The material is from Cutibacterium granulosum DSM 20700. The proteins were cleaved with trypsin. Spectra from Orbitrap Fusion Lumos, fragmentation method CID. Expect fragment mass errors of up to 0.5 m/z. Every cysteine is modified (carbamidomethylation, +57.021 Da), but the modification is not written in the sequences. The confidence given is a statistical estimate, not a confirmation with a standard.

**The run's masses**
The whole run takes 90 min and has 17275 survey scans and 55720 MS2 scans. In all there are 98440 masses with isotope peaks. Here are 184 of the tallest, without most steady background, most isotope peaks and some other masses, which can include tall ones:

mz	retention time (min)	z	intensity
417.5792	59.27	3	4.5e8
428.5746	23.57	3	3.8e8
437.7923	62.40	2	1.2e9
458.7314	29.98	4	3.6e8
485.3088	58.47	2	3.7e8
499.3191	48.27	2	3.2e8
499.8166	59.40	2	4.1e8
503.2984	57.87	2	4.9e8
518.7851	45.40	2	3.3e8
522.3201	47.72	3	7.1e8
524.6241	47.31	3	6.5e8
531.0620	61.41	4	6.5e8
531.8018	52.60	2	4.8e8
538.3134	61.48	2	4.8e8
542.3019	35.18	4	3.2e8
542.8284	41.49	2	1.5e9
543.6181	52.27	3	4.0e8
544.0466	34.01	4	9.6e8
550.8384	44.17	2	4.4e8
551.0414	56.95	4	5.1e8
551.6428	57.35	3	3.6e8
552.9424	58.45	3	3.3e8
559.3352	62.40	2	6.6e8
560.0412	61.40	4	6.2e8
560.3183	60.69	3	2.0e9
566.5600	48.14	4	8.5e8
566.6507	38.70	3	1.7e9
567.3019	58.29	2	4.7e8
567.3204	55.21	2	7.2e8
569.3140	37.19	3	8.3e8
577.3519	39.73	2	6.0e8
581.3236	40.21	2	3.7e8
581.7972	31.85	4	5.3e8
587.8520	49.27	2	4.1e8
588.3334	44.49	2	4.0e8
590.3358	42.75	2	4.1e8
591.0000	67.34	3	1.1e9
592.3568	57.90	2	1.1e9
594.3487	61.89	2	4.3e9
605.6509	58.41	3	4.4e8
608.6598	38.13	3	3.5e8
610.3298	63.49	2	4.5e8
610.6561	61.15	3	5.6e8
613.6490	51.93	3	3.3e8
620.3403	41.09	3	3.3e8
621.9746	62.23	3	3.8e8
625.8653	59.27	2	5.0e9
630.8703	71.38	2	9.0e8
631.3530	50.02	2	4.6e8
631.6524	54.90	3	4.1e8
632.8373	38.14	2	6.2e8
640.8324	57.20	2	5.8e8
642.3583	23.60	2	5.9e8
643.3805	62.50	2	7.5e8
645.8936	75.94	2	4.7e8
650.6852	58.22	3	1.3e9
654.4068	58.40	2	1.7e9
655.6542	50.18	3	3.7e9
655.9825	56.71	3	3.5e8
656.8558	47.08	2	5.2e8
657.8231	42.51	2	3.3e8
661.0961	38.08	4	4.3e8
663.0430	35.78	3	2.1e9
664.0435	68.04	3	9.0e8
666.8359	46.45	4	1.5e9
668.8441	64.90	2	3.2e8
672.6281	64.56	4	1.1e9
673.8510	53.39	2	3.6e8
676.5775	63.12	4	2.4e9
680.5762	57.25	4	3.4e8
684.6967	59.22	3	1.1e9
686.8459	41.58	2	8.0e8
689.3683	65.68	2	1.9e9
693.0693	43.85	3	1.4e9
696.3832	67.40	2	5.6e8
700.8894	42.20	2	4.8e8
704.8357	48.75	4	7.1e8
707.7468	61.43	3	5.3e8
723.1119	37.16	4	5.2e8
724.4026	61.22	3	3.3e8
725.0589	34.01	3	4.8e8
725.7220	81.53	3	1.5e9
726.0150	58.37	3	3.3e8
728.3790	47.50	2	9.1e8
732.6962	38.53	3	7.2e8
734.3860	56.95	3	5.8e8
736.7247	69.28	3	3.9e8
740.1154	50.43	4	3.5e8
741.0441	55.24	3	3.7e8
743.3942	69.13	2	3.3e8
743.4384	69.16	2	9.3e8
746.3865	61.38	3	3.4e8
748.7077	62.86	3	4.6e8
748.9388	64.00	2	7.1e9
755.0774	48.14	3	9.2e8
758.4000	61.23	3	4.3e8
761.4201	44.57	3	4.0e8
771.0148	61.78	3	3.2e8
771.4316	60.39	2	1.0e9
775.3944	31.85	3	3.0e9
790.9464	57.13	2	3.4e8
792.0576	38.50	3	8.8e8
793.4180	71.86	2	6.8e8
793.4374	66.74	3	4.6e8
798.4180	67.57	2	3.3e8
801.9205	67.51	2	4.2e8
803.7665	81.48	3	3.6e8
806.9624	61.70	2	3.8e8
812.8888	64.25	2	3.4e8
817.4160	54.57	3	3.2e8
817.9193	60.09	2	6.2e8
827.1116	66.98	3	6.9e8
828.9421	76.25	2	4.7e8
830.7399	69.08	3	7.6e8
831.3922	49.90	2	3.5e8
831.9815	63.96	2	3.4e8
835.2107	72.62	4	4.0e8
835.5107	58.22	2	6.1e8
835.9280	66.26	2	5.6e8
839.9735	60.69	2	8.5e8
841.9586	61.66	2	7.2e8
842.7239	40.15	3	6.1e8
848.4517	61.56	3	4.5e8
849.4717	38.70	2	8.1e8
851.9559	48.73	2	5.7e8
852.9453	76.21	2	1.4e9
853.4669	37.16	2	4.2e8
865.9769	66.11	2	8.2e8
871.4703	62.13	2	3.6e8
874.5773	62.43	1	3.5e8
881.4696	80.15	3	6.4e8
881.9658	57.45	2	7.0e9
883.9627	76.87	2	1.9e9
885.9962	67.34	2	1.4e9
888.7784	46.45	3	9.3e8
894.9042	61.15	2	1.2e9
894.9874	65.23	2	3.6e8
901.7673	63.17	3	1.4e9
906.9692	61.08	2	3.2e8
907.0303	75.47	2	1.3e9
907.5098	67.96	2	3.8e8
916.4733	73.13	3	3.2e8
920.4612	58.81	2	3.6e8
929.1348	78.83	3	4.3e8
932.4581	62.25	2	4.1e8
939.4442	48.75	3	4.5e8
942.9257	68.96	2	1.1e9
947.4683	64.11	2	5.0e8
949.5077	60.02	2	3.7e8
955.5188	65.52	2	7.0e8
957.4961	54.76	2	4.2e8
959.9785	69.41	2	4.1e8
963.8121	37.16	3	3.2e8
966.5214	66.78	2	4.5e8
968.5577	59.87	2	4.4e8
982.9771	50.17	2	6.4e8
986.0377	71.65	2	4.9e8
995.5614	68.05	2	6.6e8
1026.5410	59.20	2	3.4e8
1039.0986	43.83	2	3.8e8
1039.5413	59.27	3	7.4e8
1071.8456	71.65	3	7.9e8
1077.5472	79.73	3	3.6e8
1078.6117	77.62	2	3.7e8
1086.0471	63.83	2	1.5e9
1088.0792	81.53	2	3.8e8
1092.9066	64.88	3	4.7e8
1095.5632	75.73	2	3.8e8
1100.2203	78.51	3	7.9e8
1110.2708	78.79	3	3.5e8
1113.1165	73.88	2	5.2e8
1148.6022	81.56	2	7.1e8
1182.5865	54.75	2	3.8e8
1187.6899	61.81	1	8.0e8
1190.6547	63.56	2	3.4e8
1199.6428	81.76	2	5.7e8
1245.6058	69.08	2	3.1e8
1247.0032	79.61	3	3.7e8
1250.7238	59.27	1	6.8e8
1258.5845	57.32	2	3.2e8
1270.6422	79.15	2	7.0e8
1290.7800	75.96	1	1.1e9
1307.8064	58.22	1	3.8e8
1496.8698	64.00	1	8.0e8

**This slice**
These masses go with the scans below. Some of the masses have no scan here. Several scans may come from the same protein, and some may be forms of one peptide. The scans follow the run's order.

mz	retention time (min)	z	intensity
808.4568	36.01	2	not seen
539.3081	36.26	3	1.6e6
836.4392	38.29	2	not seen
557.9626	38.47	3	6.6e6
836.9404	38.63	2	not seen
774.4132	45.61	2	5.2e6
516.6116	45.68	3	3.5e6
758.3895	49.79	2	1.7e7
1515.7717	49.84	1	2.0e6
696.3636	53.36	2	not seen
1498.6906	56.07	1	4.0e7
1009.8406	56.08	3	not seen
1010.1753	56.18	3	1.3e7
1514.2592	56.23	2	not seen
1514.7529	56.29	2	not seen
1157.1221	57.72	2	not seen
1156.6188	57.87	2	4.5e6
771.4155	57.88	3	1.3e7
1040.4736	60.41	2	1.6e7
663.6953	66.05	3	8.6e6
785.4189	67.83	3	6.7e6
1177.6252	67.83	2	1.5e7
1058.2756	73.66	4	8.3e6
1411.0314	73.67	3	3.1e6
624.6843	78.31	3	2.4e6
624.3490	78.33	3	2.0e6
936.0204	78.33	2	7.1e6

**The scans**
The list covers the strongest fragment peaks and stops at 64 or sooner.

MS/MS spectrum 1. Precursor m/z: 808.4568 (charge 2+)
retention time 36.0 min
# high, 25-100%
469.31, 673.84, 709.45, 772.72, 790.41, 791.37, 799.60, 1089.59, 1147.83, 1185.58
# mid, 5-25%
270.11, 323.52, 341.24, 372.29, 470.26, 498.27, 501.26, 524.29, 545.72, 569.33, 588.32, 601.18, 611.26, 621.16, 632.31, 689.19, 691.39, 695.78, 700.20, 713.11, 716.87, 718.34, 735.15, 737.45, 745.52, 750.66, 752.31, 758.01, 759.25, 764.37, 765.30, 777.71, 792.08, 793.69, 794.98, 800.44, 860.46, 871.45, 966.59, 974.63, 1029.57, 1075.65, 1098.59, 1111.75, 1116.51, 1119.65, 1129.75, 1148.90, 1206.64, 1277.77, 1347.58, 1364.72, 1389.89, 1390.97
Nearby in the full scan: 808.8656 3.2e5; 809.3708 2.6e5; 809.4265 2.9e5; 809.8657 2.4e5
Peptide: ILSGGVDSAALYPPKK (confident, 99%)
Source protein: Transcription termination factor Rho (rho, U1FFI1)
Marked peaks: y3 +PKK 372.29 | y4 +P 469.31 | y5 +Y 632.31 | y6 +L 745.52 | y9 +SAA 974.63 | y10 +D 1089.59 | b10 871.45 | b11-H2O 966.59 | a12 1119.65 | precursor-H2O²⁺ 799.60 | y4 M+1 470.26

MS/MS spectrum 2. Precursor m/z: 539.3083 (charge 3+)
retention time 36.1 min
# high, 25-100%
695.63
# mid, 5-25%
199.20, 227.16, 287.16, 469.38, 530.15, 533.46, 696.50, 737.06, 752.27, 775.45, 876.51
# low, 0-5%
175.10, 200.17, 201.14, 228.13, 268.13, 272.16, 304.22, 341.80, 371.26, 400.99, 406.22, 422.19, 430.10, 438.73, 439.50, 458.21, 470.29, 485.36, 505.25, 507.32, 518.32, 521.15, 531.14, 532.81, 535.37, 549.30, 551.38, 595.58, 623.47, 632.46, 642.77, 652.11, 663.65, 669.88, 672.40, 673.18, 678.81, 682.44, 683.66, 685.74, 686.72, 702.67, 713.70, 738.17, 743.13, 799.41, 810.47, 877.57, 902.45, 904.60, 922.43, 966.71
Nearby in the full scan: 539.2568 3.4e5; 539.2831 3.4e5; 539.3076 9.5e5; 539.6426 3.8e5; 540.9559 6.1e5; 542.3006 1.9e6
Peptide: ILSGGVDSAALYPPKK (probable, 90%)
Source protein: Transcription termination factor Rho (rho, U1FFI1)
Marked peaks: y4 469.38 | y13²⁺ 652.11 | y14²⁺ +S 695.63 | y15²⁺ +L 752.27 | b2 +IL 227.16 | a2 199.20 | precursor-H2O³⁺ 533.46 | y4 M+1 470.29

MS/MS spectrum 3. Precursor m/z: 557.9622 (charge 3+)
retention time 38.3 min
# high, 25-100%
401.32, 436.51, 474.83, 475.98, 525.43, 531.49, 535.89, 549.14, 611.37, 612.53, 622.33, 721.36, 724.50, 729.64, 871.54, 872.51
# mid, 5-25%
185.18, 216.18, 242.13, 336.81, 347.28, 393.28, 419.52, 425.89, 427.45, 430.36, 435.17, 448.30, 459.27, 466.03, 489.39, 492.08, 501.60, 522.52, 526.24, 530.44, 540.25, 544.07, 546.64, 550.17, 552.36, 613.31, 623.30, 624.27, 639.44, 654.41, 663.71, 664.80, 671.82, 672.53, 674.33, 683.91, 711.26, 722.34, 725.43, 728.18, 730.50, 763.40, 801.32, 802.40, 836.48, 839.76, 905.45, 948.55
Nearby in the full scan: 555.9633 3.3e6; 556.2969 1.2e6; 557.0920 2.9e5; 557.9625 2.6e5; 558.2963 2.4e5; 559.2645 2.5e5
Peptide: RTQTNAEFLYTISK (confident, 99%)
Source protein: Transcription termination factor Rho (rho, U1FFI1)
Marked peaks: y3 +ISK 347.28 | y4 +T 448.30 | y5 +Y 611.37 | y6 +L 724.50 | y7 +F 871.54 | y7²⁺ 436.51 | b6²⁺ 336.81 | b7 +E 801.32 | b7²⁺ 401.32 | b8 +F 948.55 | b8²⁺ 474.83 | b9²⁺ +L 531.49 | b13²⁺ 763.40 | y2-H2O 216.18 | a4 459.27 | b6-H2O or b11-H2O²⁺ 654.41 | y6 M+1 725.43 | y7 M+1 872.51

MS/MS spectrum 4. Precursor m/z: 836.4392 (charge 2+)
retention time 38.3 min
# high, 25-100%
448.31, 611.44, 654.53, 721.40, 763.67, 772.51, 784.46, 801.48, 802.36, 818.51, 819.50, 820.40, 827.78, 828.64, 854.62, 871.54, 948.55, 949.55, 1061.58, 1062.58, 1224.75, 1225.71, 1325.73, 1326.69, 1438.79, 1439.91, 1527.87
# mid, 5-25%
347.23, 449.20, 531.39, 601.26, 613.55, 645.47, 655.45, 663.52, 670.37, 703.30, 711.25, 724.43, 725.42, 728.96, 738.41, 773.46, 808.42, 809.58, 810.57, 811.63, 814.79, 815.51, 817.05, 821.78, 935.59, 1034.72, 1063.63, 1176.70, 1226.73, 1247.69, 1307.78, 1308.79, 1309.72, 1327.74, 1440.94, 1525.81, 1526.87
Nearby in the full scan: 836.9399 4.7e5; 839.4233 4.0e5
Same neutral mass as scan 3, at another charge and at about the same time. Shared peaks include scan 3's b8, b9²⁺, b13²⁺, y3, y4, y5, y6 and y7.
Peptide: RTQTNAEFLYTISK (confident, 99%)
Source protein: Transcription termination factor Rho (rho, U1FFI1)
Marked peaks: y3 +ISK 347.23 | y4 +T 448.31 | y5 +Y 611.44 | y6 +L 724.43 | y7 +F 871.54 | b5 601.26 | b7 +AE 801.48 | b8 +F 948.55 | b9 +L 1061.58 | b9²⁺ 531.39 | b10 +Y 1224.75 | b11 +T 1325.73 | b11²⁺ 663.52 | b12 +I 1438.79 | b13 +S 1525.81 | b13²⁺ 763.67 | b7-NH3 784.46 | b11-H2O 1307.78 | b11-NH3 1308.79 | precursor-H2O²⁺ 827.78 | y4 M+1 449.20 | b7 M+1 802.36 | b10 M+1 1225.71 | b11-NH3 M+1 1309.72 | b11 M+1 1326.69 | b13 M+1 1526.87

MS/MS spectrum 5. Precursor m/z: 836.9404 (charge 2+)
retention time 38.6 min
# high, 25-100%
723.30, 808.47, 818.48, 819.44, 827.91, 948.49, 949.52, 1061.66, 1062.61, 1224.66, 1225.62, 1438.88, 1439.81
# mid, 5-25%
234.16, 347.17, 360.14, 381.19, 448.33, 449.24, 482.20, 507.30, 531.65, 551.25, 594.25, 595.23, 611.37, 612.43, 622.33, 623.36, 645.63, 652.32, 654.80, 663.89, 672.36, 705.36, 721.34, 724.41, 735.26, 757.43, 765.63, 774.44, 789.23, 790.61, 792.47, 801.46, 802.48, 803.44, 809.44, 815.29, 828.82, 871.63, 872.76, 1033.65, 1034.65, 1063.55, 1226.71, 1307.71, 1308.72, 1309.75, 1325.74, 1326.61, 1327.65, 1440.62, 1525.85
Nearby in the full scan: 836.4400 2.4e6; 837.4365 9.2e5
Peptide: RTQTNAEFLYTISK picked at isotope +1 (confident, 99%)
Source protein: Transcription termination factor Rho (rho, U1FFI1)
Marked peaks: y2 +SK 234.16 | y3 +I 347.17 | y4 +T 448.33 | y5 +Y 611.37 | y7 +FL 871.63 | b6 672.36 | b7 +E 801.46 | b8 +F 948.49 | b9 +L 1061.66 | b10 +Y 1224.66 | b11 +T 1325.74 | b12 +I 1438.88 | b13 +S 1525.85 | b11-H2O 1307.71 | b11-NH3 1308.72 | a9 1033.65 | b7 M+1 802.48 | y7 M+1 872.76 | b9 M+1 1062.61 | b11-NH3 M+1 1309.75 | b11 M+1 1326.61 | b12 M+1 1439.81

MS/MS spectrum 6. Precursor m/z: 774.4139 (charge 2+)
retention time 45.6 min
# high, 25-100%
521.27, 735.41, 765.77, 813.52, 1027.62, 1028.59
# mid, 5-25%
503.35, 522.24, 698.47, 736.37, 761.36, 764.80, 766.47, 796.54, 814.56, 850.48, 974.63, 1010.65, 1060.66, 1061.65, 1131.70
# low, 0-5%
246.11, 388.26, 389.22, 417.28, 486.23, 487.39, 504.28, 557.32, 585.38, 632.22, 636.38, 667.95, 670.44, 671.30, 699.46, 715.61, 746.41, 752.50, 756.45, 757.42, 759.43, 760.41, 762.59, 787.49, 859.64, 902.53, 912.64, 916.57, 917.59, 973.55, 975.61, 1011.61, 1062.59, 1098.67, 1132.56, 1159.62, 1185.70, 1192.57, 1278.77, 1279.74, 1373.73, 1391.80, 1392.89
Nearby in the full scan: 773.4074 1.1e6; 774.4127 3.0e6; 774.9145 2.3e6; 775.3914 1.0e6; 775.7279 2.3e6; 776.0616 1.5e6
Peptide: RLFPAIDVDASSTR (confident, 99%)
Source protein: Transcription termination factor Rho (rho, U1FFI1)
Marked peaks: y5 521.27 | y6 +D 636.38 | y7 +V 735.41 | y8 +D 850.48 | y11 +PAI 1131.70 | y12 +F 1278.77 | y13 +L 1391.80 | b3 +RLF 417.28 | b5 +PA 585.38 | b6 +I 698.47 | b7 +D 813.52 | b8 +V 912.64 | b9 +D 1027.62 | b10 +A 1098.67 | b11 +S 1185.70 | y5-H2O 503.35 | b7-NH3 796.54 | b9-NH3 1010.65 | a3 389.22 | a6 670.44 | precursor-H2O²⁺ 765.77 | y5 M+1 522.24 | b6 M+1 699.46 | y7 M+1 736.37 | b7 M+1 814.56 | b9-NH3 M+1 1011.61 | b9 M+1 1028.59 | y11 M+1 1132.56 | y12 M+1 1279.74 | y13 M+1 1392.89

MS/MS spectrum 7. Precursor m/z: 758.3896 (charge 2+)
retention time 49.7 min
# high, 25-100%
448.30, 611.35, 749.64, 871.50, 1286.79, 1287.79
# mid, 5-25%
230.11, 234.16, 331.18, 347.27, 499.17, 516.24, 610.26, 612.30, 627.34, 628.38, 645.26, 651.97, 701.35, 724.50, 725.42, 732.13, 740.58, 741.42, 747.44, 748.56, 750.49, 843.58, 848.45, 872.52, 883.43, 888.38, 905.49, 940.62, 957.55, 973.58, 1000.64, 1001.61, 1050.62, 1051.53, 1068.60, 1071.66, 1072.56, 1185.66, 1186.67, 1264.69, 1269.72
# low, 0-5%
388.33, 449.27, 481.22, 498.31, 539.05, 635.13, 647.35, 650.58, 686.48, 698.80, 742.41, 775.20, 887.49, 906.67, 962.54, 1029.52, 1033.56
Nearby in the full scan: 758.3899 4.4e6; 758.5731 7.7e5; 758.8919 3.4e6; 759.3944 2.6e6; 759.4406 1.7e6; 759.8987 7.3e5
Relative to scan 4, this peptide measures about 156.10 Da lighter. Shared peaks include that scan's y3, y4, y5, y6 and y7. Shifted by that mass: scan 4's b7 to 645.26 (b6 here), b9 to 905.49 (b8 here), b10 to 1068.60 (b9 here).
Peptide: TQTNAEFLYTISK (confident, 99%)
Source protein: Transcription termination factor Rho (rho, U1FFI1)
Marked peaks: y2 +SK 234.16 | y3 +I 347.27 | y4 +T 448.30 | y5 +Y 611.35 | y6 +L 724.50 | y7 +F 871.50 | y8 +E 1000.64 | y9 +A 1071.66 | y10 +N 1185.66 | y11 +T 1286.79 | b2 +TQ 230.11 | b3 +T 331.18 | b5 +NA 516.24 | b6 +E 645.26 | b8 +FL 905.49 | b9 +Y 1068.60 | y11-NH3 1269.72 | b5-H2O 498.31 | b5-NH3 499.17 | b6-H2O 627.34 | b6-NH3 628.38 | b8-H2O 887.49 | b8-NH3 888.38 | b9-H2O 1050.62 | b11-H2O 1264.69 | precursor-H2O²⁺ 749.64 | y4 M+1 449.27 | y5 M+1 612.30 | y6 M+1 725.42 | y7 M+1 872.52 | b8 M+1 906.67 | y8 M+1 1001.61 | y9 M+1 1072.56 | y10 M+1 1186.67 | y11 M+1 1287.79

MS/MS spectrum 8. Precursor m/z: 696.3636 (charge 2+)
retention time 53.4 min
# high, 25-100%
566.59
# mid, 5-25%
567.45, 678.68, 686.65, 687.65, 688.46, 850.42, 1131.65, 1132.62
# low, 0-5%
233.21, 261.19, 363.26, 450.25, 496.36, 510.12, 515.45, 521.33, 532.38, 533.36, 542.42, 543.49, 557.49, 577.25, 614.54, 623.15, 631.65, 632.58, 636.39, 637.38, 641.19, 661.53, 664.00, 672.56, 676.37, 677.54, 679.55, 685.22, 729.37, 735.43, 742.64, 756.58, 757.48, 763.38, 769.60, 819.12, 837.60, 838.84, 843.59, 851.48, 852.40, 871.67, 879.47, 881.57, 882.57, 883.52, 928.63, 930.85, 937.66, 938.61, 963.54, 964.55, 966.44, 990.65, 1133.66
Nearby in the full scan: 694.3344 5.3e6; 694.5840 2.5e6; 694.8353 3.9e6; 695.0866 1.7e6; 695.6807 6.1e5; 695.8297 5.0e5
Compared with scan 6, this peptide measures about 156.10 Da lighter. Recurring here: scan 6's y5, y6, y7, y8 and y11. Shifted by that mass: that scan's b3 to 261.19 (b2 here), b6 to 542.42 (b5 here), b8 to 756.58 (b7 here), b9 to 871.67 (b8 here).
Peptide: LFPAIDVDASSTR (confident, 99%)
Source protein: Transcription termination factor Rho (rho, U1FFI1)
Marked peaks: y3 +STR 363.26 | y4 +S 450.25 | y5 +A 521.33 | y6 +D 636.39 | y7 +V 735.43 | y8 +D 850.42 | y9 +I 963.54 | y11 +PA 1131.65 | y11²⁺ 566.59 | b2 +LF 261.19 | b5 +PAI 542.42 | b7 +DV 756.58 | b8 +D 871.67 | a8 843.59 | b5 M+1 543.49 | y6 M+1 637.38 | y8 M+1 851.48 | y9 M+1 964.55 | y11 M+1 1132.62

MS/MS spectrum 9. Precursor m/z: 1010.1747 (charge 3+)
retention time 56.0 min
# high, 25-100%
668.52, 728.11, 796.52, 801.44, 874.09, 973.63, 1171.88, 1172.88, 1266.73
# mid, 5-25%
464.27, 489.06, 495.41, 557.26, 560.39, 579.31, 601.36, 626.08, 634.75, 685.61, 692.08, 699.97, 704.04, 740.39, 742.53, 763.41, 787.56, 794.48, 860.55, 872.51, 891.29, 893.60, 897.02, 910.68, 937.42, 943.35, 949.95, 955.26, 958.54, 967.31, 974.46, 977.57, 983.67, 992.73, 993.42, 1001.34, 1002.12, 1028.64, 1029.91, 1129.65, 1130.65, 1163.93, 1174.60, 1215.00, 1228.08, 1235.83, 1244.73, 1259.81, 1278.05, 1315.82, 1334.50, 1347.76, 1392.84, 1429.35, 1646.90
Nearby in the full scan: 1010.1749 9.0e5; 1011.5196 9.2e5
Peptide: TVSGEVIASTFDRPADDHTQVAELAIER picked at isotope +1 (probable, 90%)
Source protein: Transcription termination factor Rho (rho, U1FFI1)
Marked peaks: y5 601.36 | y7 +AE 801.44 | y9 +QV 1028.64 | y10 +T 1129.65 | y11 +H 1266.73 | y21²⁺ 1171.88 | y22²⁺ +I 1228.08 | b16 1646.90 | b18²⁺ +DH 949.95 | b17-H2O²⁺ 872.51 | y10 M+1 1130.65

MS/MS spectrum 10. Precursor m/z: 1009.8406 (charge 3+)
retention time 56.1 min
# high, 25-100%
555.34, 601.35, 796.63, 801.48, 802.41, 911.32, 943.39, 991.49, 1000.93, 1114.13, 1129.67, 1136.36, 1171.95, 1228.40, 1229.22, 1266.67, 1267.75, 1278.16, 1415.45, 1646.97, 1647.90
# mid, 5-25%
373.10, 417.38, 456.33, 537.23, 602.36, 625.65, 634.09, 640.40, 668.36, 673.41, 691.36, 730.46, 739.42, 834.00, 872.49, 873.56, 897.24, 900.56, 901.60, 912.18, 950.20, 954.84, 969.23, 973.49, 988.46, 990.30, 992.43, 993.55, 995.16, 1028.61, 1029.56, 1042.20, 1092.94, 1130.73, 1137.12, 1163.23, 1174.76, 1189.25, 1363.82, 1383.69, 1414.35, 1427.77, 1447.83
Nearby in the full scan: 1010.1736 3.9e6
Peptide: TVSGEVIASTFDRPADDHTQVAELAIER (confident, 99%)
Source protein: Transcription termination factor Rho (rho, U1FFI1)
Marked peaks: y3 +IER 417.38 | y5 +LA 601.35 | y6 +E 730.46 | y7 +A 801.48 | y8 +V 900.56 | y9 +Q 1028.61 | y10 +T 1129.67 | y11 +H 1266.67 | y12²⁺ +D 691.36 | y16²⁺ 911.32 | y18²⁺ +FD 1042.20 | y19²⁺ +T 1092.94 | y20²⁺ +S 1136.36 | y21²⁺ +A 1171.95 | y22²⁺ +I 1228.40 | y26²⁺ 1414.35 | y26³⁺ 943.39 | b16 1646.97 | b18²⁺ +DH 950.20 | b19²⁺ +T 1000.93 | b21²⁺ +QV 1114.13 | b5-H2O 456.33 | b6-H2O 555.34 | b7-H2O 668.36 | b8-H2O 739.42 | b17-H2O²⁺ 872.49 | b19-H2O²⁺ 991.49 | y11²⁺ or b18³⁺ 634.09 | b13 or y12-H2O 1363.82 | y5 M+1 602.36 | y7 M+1 802.41 | y10 M+1 1130.73 | b16 M+1 1647.90

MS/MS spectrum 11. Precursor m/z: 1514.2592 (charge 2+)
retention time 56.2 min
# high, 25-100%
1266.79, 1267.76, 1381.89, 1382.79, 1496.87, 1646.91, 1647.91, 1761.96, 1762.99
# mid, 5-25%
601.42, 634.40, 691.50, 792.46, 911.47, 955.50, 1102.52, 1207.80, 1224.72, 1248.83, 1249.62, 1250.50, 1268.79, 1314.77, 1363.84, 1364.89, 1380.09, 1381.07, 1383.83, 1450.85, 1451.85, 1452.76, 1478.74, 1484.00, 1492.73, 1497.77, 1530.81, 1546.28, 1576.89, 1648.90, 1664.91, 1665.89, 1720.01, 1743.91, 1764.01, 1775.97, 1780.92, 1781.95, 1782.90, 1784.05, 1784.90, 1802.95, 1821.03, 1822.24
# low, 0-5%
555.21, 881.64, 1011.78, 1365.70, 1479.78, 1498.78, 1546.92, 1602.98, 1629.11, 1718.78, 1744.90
The same neutral mass as scan 10, in a different charge state and at about the same time. Recurring here: scan 10's b16, y5 and y11.
Peptide: TVSGEVIASTFDRPADDHTQVAELAIER (possible, 60%) or anything else (possible, 40%)
Source protein: Transcription termination factor Rho (rho, U1FFI1), if the peptide is right
Marked peaks: y5 601.42 | y11 1266.79 | y12 +D 1381.89 | y13 +D 1496.87 | y15 +PA 1664.91 | y16 +R 1821.03 | b12 1207.80 | b13 +R 1363.84 | b16 +PAD 1646.91 | b17 +D 1761.96 | b17²⁺ 881.64 | y9-NH3 1011.78 | y11-H2O 1248.83 | y12-NH3 1364.89 | y13-H2O 1478.74 | y15-NH3 1647.91 | y16-H2O 1802.95 | b17-H2O 1743.91 | y11 M+1 1267.76 | y12-NH3 M+1 1365.70 | y12 M+1 1382.79 | y13 M+1 1497.77 | y15-NH3 M+1 1648.90 | y15 M+1 1665.89 | b17 M+1 1762.99

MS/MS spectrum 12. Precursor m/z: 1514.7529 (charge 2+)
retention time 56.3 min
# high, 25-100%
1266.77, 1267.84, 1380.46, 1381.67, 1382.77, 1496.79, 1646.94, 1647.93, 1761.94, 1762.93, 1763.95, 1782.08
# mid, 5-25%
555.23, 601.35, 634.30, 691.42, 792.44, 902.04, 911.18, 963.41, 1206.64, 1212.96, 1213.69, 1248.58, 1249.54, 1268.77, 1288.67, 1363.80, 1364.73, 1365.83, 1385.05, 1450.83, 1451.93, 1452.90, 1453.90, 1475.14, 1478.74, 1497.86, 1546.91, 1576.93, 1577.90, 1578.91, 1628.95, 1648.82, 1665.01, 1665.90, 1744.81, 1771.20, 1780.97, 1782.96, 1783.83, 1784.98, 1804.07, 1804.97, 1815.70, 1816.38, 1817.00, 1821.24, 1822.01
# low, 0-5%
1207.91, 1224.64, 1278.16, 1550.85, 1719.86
Peptide: TVSGEVIASTFDRPADDHTQ[Deamidated]VAELAIER (unlikely, 30%) or anything else (likely, 70%)
Source protein: Transcription termination factor Rho (rho, U1FFI1), if the peptide is right
Marked peaks: y5 601.35 | y15 1665.90 | y23²⁺ 1278.16 | b13 1363.80 | b16 +PAD 1646.94 | b17 +D 1761.94 | y14-H2O 1550.85 | y16-H2O 1804.07 | b6-H2O 555.23 | b16-H2O 1628.95 | b17-NH3 1744.81 | b16 M+1 1647.93

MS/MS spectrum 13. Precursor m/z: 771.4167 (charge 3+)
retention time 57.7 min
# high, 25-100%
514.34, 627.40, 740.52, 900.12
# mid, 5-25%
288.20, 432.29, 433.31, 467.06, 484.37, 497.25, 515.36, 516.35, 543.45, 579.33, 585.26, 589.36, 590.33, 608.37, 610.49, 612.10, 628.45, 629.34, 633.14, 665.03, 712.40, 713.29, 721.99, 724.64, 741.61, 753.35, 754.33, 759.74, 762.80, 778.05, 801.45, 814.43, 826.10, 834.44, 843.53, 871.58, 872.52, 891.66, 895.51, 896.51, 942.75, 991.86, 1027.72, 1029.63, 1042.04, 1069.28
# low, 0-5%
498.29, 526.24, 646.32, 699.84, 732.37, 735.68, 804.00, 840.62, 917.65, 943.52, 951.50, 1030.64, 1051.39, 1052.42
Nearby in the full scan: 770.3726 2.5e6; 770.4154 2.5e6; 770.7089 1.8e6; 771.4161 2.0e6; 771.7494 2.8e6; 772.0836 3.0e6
Peptide: TQTPNSGKPTGTLSAMLLPELR (confident, 99%)
Source protein: Transcription termination factor Rho (rho, U1FFI1)
Marked peaks: y2 +LR 288.20 | y4 +PE 514.34 | y5 +L 627.40 | y6 +L 740.52 | y7 +M 871.58 | y9 +SA 1029.63 | y19²⁺ 991.86 | y20²⁺ +T 1042.04 | b8 814.43 | b17²⁺ 843.53 | b18²⁺ +L 900.12 | y4 M+1 515.36 | y5 M+1 628.45 | y6 M+1 741.61 | y7 M+1 872.52 | y9 M+1 1030.64

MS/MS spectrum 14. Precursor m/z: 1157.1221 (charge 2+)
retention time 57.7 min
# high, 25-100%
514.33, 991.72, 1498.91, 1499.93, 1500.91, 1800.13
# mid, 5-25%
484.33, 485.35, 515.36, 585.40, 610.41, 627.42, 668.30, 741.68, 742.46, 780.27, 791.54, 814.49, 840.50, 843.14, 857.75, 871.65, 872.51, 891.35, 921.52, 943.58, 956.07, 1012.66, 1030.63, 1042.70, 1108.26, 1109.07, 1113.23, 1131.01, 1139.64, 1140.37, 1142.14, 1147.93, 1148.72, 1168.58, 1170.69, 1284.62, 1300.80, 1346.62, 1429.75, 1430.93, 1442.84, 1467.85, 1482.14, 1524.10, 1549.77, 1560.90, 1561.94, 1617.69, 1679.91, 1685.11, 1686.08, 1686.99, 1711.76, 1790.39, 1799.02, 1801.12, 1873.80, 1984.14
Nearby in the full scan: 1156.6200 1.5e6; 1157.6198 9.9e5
Peptide: TQTPNSGKPTGTLSAMLLPELR picked at isotope +1 (probable, 85%) or anything else (unlikely, 15%)
Source protein: Transcription termination factor Rho (rho, U1FFI1)
Marked peaks: y4 514.33 | y5 +L 627.42 | y7 +ML 871.65 | y12 1300.80 | y14 +PT 1498.91 | y19²⁺ 991.72 | b8 814.49 | b12 1170.69 | b17 1686.08 | b18 +L 1799.02 | y5-NH3 610.41 | b7-H2O 668.30 | b10 or y9-NH3 1012.66 | precursor-H2O²⁺ 1147.93 | y4 M+1 515.36 | b17 M+1 1686.99 | b18 M+1 1800.13

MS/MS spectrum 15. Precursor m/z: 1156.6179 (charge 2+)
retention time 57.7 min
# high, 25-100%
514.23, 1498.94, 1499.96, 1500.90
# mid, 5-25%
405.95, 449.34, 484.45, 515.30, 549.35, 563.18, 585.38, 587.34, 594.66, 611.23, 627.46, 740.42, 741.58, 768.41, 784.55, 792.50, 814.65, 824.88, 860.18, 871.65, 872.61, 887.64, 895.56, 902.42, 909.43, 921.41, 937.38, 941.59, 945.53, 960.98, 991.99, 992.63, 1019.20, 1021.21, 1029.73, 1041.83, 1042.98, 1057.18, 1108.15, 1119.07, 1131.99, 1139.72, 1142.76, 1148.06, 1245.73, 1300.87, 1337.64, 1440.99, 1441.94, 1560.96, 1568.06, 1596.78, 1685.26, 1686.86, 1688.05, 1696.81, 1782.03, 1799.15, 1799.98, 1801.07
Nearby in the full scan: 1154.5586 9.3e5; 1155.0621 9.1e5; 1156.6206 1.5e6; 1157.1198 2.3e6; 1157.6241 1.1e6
The same neutral mass as scan 13, in a different charge state and at about the same time. Recurring here: that scan's y4, y5, y7, y9 and y19²⁺.
Peptide: TQTPNSGKPTGTLSAMLLPELR (probable, 90%)
Source protein: Transcription termination factor Rho (rho, U1FFI1)
Marked peaks: y4 514.23 | y5 +L 627.46 | y7 +ML 871.65 | y9 +SA 1029.73 | y10 +L 1142.76 | y12 +GT 1300.87 | y14 +PT 1498.94 | y19²⁺ 991.99 | b18 1799.15 | b18-NH3 1782.03 | precursor-H2O²⁺ 1148.06 | y4 M+1 515.30 | y14 M+1 1499.96 | b18 M+1 1799.98

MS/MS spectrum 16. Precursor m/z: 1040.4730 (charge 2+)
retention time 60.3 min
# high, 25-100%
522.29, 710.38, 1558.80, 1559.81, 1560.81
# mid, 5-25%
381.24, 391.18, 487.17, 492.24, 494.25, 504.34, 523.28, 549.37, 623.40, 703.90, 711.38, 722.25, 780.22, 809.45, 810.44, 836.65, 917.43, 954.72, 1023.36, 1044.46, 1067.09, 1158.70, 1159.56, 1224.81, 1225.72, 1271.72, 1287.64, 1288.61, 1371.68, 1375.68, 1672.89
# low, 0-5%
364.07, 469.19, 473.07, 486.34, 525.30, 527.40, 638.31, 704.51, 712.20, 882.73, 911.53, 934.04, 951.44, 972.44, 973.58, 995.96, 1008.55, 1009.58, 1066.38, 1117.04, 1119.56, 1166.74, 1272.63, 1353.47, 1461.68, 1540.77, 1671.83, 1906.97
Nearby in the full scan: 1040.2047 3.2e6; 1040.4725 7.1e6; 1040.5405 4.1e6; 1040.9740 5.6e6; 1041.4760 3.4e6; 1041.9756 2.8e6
Peptide: TSGYLPSSEDAYVSMSMVR (confident, 99%)
Source protein: Transcription termination factor Rho (rho, U1FFI1)
Marked peaks: y4 492.24 | y5 +M 623.40 | y6 +S 710.38 | y7 +V 809.45 | y8 +Y 972.44 | y10 +DA 1158.70 | y11 +E 1287.64 | y13 +SS 1461.68 | y14 +P 1558.80 | y14²⁺ 780.22 | y15 +L 1671.83 | y15²⁺ 836.65 | b5 522.29 | b12 1271.72 | y14-H2O 1540.77 | b4-H2O 391.18 | b5-H2O 504.34 | a4 381.24 | a5 494.25 | b5 M+1 523.28 | y6 M+1 711.38 | y10 M+1 1159.56 | b12 M+1 1272.63 | y14 M+1 1559.81

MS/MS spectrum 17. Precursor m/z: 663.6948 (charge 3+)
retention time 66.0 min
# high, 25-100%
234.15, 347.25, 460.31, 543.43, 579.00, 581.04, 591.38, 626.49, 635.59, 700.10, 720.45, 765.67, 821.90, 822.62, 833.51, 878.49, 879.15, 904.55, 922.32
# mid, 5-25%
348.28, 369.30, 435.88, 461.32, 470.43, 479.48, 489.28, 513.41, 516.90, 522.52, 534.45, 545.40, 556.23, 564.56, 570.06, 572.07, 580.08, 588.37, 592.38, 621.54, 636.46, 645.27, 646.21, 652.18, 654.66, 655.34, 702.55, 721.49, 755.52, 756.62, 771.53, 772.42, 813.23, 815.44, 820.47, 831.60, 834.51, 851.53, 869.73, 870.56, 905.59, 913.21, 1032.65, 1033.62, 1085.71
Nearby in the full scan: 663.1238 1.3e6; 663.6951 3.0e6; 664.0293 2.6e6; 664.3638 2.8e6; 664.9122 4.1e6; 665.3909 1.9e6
Peptide: RVLSGLEDSQALEMLLSK (confident, 99%)
Source protein: Transcription termination factor Rho (rho, U1FFI1)
Marked peaks: y2 +SK 234.15 | y3 +L 347.25 | y4 +L 460.31 | y5 +M 591.38 | y6 +E 720.45 | y7 +L 833.51 | y8 +A 904.55 | y9 +Q 1032.65 | y9²⁺ 516.90 | b3 +RVL 369.30 | b5 +SG 513.41 | b6 +L 626.49 | b7 +E 755.52 | b8²⁺ +D 435.88 | b9²⁺ +S 479.48 | b10 +Q 1085.71 | b10²⁺ 543.43 | b11²⁺ +A 579.00 | b12²⁺ +L 635.59 | b13²⁺ +E 700.10 | b14²⁺ +M 765.67 | b15²⁺ +L 821.90 | b16²⁺ +L 878.49 | b17²⁺ +S 922.32 | b9-H2O²⁺ 470.43 | b10-H2O²⁺ 534.45 | b11-H2O²⁺ 570.06 | b16-H2O²⁺ 869.73 | b17-H2O²⁺ 913.21 | y4 M+1 461.32 | y5 M+1 592.38 | y6 M+1 721.49 | y7 M+1 834.51 | y8 M+1 905.59 | y9 M+1 1033.62

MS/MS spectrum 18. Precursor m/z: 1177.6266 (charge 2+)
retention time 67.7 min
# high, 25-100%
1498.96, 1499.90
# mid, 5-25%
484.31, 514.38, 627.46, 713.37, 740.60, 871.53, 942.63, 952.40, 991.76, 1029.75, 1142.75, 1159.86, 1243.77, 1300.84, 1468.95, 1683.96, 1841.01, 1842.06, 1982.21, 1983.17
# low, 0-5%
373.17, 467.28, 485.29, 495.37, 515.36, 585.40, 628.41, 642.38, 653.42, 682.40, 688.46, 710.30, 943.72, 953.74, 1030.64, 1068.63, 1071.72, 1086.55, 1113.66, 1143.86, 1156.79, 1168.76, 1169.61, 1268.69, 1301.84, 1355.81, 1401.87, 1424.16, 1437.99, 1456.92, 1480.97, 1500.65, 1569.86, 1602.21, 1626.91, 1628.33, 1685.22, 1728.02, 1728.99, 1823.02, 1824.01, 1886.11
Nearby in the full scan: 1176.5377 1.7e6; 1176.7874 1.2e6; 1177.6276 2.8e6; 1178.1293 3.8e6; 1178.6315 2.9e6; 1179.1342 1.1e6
Compared with scan 13, this peptide measures about 42.01 Da heavier. The peaks in common include scan 13's y4, y5, y6, y7, y9 and y19²⁺.
Peptide: [Acetyl]-TQTPNSGKPTGTLSAMLLPELR (confident, 99%)
Source protein: Transcription termination factor Rho (rho, U1FFI1)
Marked peaks: y4 514.38 | y5 +L 627.46 | y6 +L 740.60 | y7 +M 871.53 | y8 +A 942.63 | y9 +S 1029.75 | y10 +L 1142.75 | y11 +T 1243.77 | y12 +G 1300.84 | y13 +T 1401.87 | y14 +P 1498.96 | y15 +K 1626.91 | y16 +G 1683.96 | y19 +PNS 1982.21 | y19²⁺ 991.76 | b3 +[Acetyl]-TQT 373.17 | b17 1728.02 | b18 +L 1841.01 | y14-H2O 1480.97 | b6-H2O 653.42 | b7-H2O 710.30 | b18-H2O 1823.02 | precursor-H2O²⁺ 1168.76 | y4 M+1 515.36 | y5 M+1 628.41 | y8 M+1 943.72 | y9 M+1 1030.64 | y10 M+1 1143.86 | y12 M+1 1301.84 | y14 M+1 1499.90 | b17 M+1 1728.99 | b18 M+1 1842.06 | y19 M+1 1983.17

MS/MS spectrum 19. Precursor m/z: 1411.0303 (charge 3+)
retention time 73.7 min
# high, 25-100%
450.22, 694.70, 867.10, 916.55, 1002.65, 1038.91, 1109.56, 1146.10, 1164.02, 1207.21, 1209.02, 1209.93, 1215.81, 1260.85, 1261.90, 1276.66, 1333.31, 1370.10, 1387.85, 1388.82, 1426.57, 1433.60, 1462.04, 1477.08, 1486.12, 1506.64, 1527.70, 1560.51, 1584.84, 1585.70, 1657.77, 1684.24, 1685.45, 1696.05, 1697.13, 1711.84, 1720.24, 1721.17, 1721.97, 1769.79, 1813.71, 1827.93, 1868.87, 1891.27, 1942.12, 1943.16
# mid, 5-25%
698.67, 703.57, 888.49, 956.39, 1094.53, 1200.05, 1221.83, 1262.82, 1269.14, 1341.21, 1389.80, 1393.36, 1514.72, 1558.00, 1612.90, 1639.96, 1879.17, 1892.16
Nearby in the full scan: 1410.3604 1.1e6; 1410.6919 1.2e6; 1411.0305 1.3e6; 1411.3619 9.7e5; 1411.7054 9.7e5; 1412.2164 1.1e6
Peptide: TMIMQSVANSITTNN[Deamidated]PEAHLMIVLVDERPEEVTDFQR picked at isotope +1 (likely, 65%) or TMIMQSVANSITTN[Deamidated]NPEAHLMIVLVDERPEEVTDFQR picked at isotope +1 (unlikely, 15%) or TMIMQSVANSITTNNPEAHLMIVLVDERPEEVTDFQ[Deamidated]R picked at isotope +1 (unlikely, 5%)
Source protein: Transcription termination factor Rho (rho, U1FFI1)
Marked peaks, taking the likeliest candidate: y3 +FQR 450.22 | y10 1276.66 | y11²⁺ +E 703.57 | y14²⁺ +LVD 867.10 | y15²⁺ +V 916.55 | y17²⁺ +MI 1038.91 | y19²⁺ +HL 1164.02 | y23²⁺ 1370.10 | y24²⁺ +N 1426.57 | y25²⁺ +T 1477.08 | y26²⁺ +T 1527.70 | y30²⁺ 1720.24 | y31²⁺ +V 1769.79 | y32²⁺ +S 1813.71 | b22²⁺ 1200.05 | b34²⁺ 1891.27

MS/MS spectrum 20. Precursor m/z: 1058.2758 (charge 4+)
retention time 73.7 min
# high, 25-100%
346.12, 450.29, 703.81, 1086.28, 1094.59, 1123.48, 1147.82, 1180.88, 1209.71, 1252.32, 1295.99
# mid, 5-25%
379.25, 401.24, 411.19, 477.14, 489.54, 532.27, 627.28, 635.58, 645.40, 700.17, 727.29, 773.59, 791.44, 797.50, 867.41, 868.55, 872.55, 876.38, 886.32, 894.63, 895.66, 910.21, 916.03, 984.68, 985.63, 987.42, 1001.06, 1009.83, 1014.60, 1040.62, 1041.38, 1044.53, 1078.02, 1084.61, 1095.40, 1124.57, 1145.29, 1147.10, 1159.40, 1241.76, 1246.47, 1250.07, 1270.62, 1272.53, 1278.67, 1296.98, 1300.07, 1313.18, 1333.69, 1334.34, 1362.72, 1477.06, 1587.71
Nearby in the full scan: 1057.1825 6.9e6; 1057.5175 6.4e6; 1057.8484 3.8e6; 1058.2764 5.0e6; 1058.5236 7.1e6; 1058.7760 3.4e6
Peptide: TMIMQSVANSITTNNPEAHLMIVLVDERPEEVTDFQR picked at isotope +1 (unlikely, 35%) or TMIMQSVAN[Deamidated]SITTNNPEAHLMIVLVDERPEEVTDFQR (unlikely, 20%) or TMIMQSVANSITTN[Deamidated]NPEAHLMIVLVDERPEEVTDFQR (unlikely, 15%) or TMIMQSVANSITTNN[Deamidated]PEAHLMIVLVDERPEEVTDFQR (unlikely, 15%) or anything else (unlikely, 15%)
A deamidated peptide is hard to tell from a heavier isotope of the unmodified one.
Source protein: Transcription termination factor Rho (rho, U1FFI1)
Marked peaks, taking the likeliest candidate: y3 +FQR 450.29 | y7 894.63 | y11²⁺ 703.81 | y18²⁺ 1094.59 | y25²⁺ 1477.06 | y29³⁺ 1123.48 | y30³⁺ +A 1147.10 | b3 +TMI 346.12 | b4 +M 477.14 | b7 +QSV 791.44 | y7-H2O 876.38 | y18-H2O²⁺ 1086.28 | y7 M+1 895.66

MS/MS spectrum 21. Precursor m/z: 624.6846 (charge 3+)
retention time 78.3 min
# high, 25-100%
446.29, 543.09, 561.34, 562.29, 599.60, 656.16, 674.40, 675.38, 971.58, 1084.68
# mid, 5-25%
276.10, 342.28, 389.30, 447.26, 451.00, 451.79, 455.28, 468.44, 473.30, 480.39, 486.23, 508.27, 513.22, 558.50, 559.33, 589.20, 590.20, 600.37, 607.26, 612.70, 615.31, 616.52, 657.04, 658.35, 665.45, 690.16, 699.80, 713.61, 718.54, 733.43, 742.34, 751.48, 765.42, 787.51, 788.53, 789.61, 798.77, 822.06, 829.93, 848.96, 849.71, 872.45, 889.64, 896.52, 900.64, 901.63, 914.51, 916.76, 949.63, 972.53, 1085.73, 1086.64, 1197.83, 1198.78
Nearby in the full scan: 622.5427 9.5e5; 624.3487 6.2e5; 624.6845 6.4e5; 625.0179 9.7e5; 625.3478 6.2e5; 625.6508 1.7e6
Peptide: LVEMGQDVVILLDGITR picked at isotope +1 (confident, 99%)
Source protein: Transcription termination factor Rho (rho, U1FFI1)
Marked peaks: y2 +TR 276.10 | y3 +I 389.30 | y4 +G 446.29 | y5 +D 561.34 | y6 +L 674.40 | y7 +L 787.51 | y8 +I 900.64 | y8²⁺ 451.00 | y11²⁺ +DVV 607.26 | y13²⁺ +GQ 699.80 | y14²⁺ +M 765.42 | y15²⁺ +E 829.93 | b3 +LVE 342.28 | b4 +M 473.30 | b6 +GQ 658.35 | b8 +DV 872.45 | b9 +V 971.58 | b9²⁺ 486.23 | b10 +I 1084.68 | b10²⁺ 543.09 | b11 +L 1197.83 | b11²⁺ 599.60 | b12²⁺ +L 656.16 | b13²⁺ +D 713.61 | b14²⁺ +G 742.34 | b15²⁺ +I 798.77 | b16²⁺ +T 848.96 | b4-H2O 455.28 | b15-H2O²⁺ 789.61 | y4 M+1 447.26 | y5 M+1 562.29 | y6 M+1 675.38 | y7 M+1 788.53 | b9 M+1 972.53 | b10 M+1 1085.73

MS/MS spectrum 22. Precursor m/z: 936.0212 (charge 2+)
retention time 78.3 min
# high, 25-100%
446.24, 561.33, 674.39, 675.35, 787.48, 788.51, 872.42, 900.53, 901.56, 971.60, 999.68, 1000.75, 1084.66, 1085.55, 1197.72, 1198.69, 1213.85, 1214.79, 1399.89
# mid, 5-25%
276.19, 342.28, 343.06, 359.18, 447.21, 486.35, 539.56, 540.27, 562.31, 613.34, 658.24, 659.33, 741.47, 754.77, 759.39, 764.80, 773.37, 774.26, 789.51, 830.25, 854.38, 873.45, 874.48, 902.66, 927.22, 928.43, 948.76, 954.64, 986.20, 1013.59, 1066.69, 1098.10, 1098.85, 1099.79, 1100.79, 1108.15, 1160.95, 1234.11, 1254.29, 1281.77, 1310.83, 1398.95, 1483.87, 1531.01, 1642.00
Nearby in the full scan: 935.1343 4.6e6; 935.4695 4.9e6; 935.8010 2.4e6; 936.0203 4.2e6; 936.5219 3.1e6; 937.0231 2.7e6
Peptide: LVEMGQDVVILLDGITR (confident, 99%)
Source protein: Transcription termination factor Rho (rho, U1FFI1)
Marked peaks: y2 +TR 276.19 | y4 +GI 446.24 | y5 +D 561.33 | y6 +L 674.39 | y7 +L 787.48 | y8 +I 900.53 | y9 +V 999.68 | y10 +V 1098.85 | y11 +D 1213.85 | y13 +GQ 1398.95 | y15²⁺ +EM 830.25 | b3 +LVE 342.28 | b6 +MGQ 658.24 | b7 +D 773.37 | b8 +V 872.42 | b9 +V 971.60 | b10 +I 1084.66 | b11 +L 1197.72 | b12 +L 1310.83 | y15-NH3 1642.00 | b8-H2O 854.38 | b9-NH3 954.64 | b10-H2O 1066.69 | precursor-H2O²⁺ 927.22 | y5 M+1 562.31 | y6 M+1 675.35 | b7 M+1 774.26 | y7 M+1 788.51 | b8 M+1 873.45 | y8 M+1 901.56 | y9 M+1 1000.75 | b10 M+1 1085.55 | y10 M+1 1099.79 | b11 M+1 1198.69 | y11 M+1 1214.79

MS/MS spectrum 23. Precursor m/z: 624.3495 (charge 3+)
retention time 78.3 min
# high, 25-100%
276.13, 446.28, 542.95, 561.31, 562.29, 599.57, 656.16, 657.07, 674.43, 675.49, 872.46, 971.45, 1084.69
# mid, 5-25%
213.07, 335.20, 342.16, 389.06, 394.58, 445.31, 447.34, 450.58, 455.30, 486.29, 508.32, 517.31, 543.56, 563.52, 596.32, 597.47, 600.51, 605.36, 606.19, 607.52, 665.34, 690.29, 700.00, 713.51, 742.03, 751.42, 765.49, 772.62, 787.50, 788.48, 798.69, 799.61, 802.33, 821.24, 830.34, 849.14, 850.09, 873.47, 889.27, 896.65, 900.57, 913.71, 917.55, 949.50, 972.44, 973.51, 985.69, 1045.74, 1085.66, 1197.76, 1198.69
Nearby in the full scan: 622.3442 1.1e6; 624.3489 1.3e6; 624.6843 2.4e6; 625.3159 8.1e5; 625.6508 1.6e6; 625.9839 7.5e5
Same neutral mass as scan 22, in a different charge state and at about the same time. Recurring here: that scan's b11, y2, y4, y5, y6, y7, y8 and y15²⁺.
Peptide: LVEMGQDVVILLDGITR (confident, 99%)
Source protein: Transcription termination factor Rho (rho, U1FFI1)
Marked peaks: y2 +TR 276.13 | y4 +GI 446.28 | y5 +D 561.31 | y6 +L 674.43 | y7 +L 787.50 | y8 +I 900.57 | y11²⁺ +DVV 607.52 | y13²⁺ +GQ 700.00 | y14²⁺ +M 765.49 | y15²⁺ +E 830.34 | b2 +LV 213.07 | b3 +E 342.16 | b8 872.46 | b9 +V 971.45 | b9²⁺ 486.29 | b10 +I 1084.69 | b10²⁺ 542.95 | b11 +L 1197.76 | b11²⁺ 599.57 | b12²⁺ +L 656.16 | b13²⁺ +D 713.51 | b14²⁺ +G 742.03 | b15²⁺ +I 798.69 | b16²⁺ +T 849.14 | b4-H2O 455.30 | a4 445.31 | y4 M+1 447.34 | y5 M+1 562.29 | y6 M+1 675.49 | y7 M+1 788.48 | b8 M+1 873.47 | b9 M+1 972.44 | b10 M+1 1085.66 | b11 M+1 1198.69

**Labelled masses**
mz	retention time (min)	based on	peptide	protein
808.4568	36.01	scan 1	ILSGGVDSAALYPPKK	rho
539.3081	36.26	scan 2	ILSGGVDSAALYPPKK	rho
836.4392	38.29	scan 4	RTQTNAEFLYTISK	rho
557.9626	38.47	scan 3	RTQTNAEFLYTISK	rho
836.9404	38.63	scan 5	RTQTNAEFLYTISK picked at isotope +1	rho
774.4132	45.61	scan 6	RLFPAIDVDASSTR	rho
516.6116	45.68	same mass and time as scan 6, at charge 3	RLFPAIDVDASSTR	rho
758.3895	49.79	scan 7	TQTNAEFLYTISK	rho
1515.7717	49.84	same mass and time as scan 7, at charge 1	TQTNAEFLYTISK	rho
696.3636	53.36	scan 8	LFPAIDVDASSTR	rho
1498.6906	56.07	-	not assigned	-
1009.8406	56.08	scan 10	TVSGEVIASTFDRPADDHTQVAELAIER	rho
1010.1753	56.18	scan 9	TVSGEVIASTFDRPADDHTQVAELAIER picked at isotope +1	rho
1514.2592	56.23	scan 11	TVSGEVIASTFDRPADDHTQVAELAIER (uncertain)	rho, if the peptide is right
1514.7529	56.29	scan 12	TVSGEVIASTFDRPADDHTQ[Deamidated]VAELAIER (only a guess)	rho, if the peptide is right
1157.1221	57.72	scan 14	TQTPNSGKPTGTLSAMLLPELR picked at isotope +1	rho
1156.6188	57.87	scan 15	TQTPNSGKPTGTLSAMLLPELR	rho
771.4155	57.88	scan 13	TQTPNSGKPTGTLSAMLLPELR	rho
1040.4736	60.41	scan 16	TSGYLPSSEDAYVSMSMVR	rho
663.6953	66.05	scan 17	RVLSGLEDSQALEMLLSK	rho
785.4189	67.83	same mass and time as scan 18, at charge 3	[Acetyl]-TQTPNSGKPTGTLSAMLLPELR	rho
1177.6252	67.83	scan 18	[Acetyl]-TQTPNSGKPTGTLSAMLLPELR	rho
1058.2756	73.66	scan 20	TMIMQSVANSITTNNPEAHLMIVLVDERPEEVTDFQR picked at isotope +1 (uncertain)	rho
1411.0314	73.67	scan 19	TMIMQSVANSITTNN[Deamidated]PEAHLMIVLVDERPEEVTDFQR picked at isotope +1 (uncertain)	rho
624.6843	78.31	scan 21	LVEMGQDVVILLDGITR picked at isotope +1	rho
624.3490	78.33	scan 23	LVEMGQDVVILLDGITR	rho
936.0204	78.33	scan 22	LVEMGQDVVILLDGITR	rho

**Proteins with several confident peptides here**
- Scans 1, 2, 3, 4, 5, 6, 7, 8, 9, 10, 13, 14, 15, 16, 17, 18, 19, 20, 21, 22 and 23: 11 peptides of Transcription termination factor Rho (rho, U1FFI1). These scans cover residues 2-23, 313-331, 429-493, 497-513, 528-543, 597-610, 629-646 and 649-662 of its 668 residues. Scans 11 and 12 may belong here too.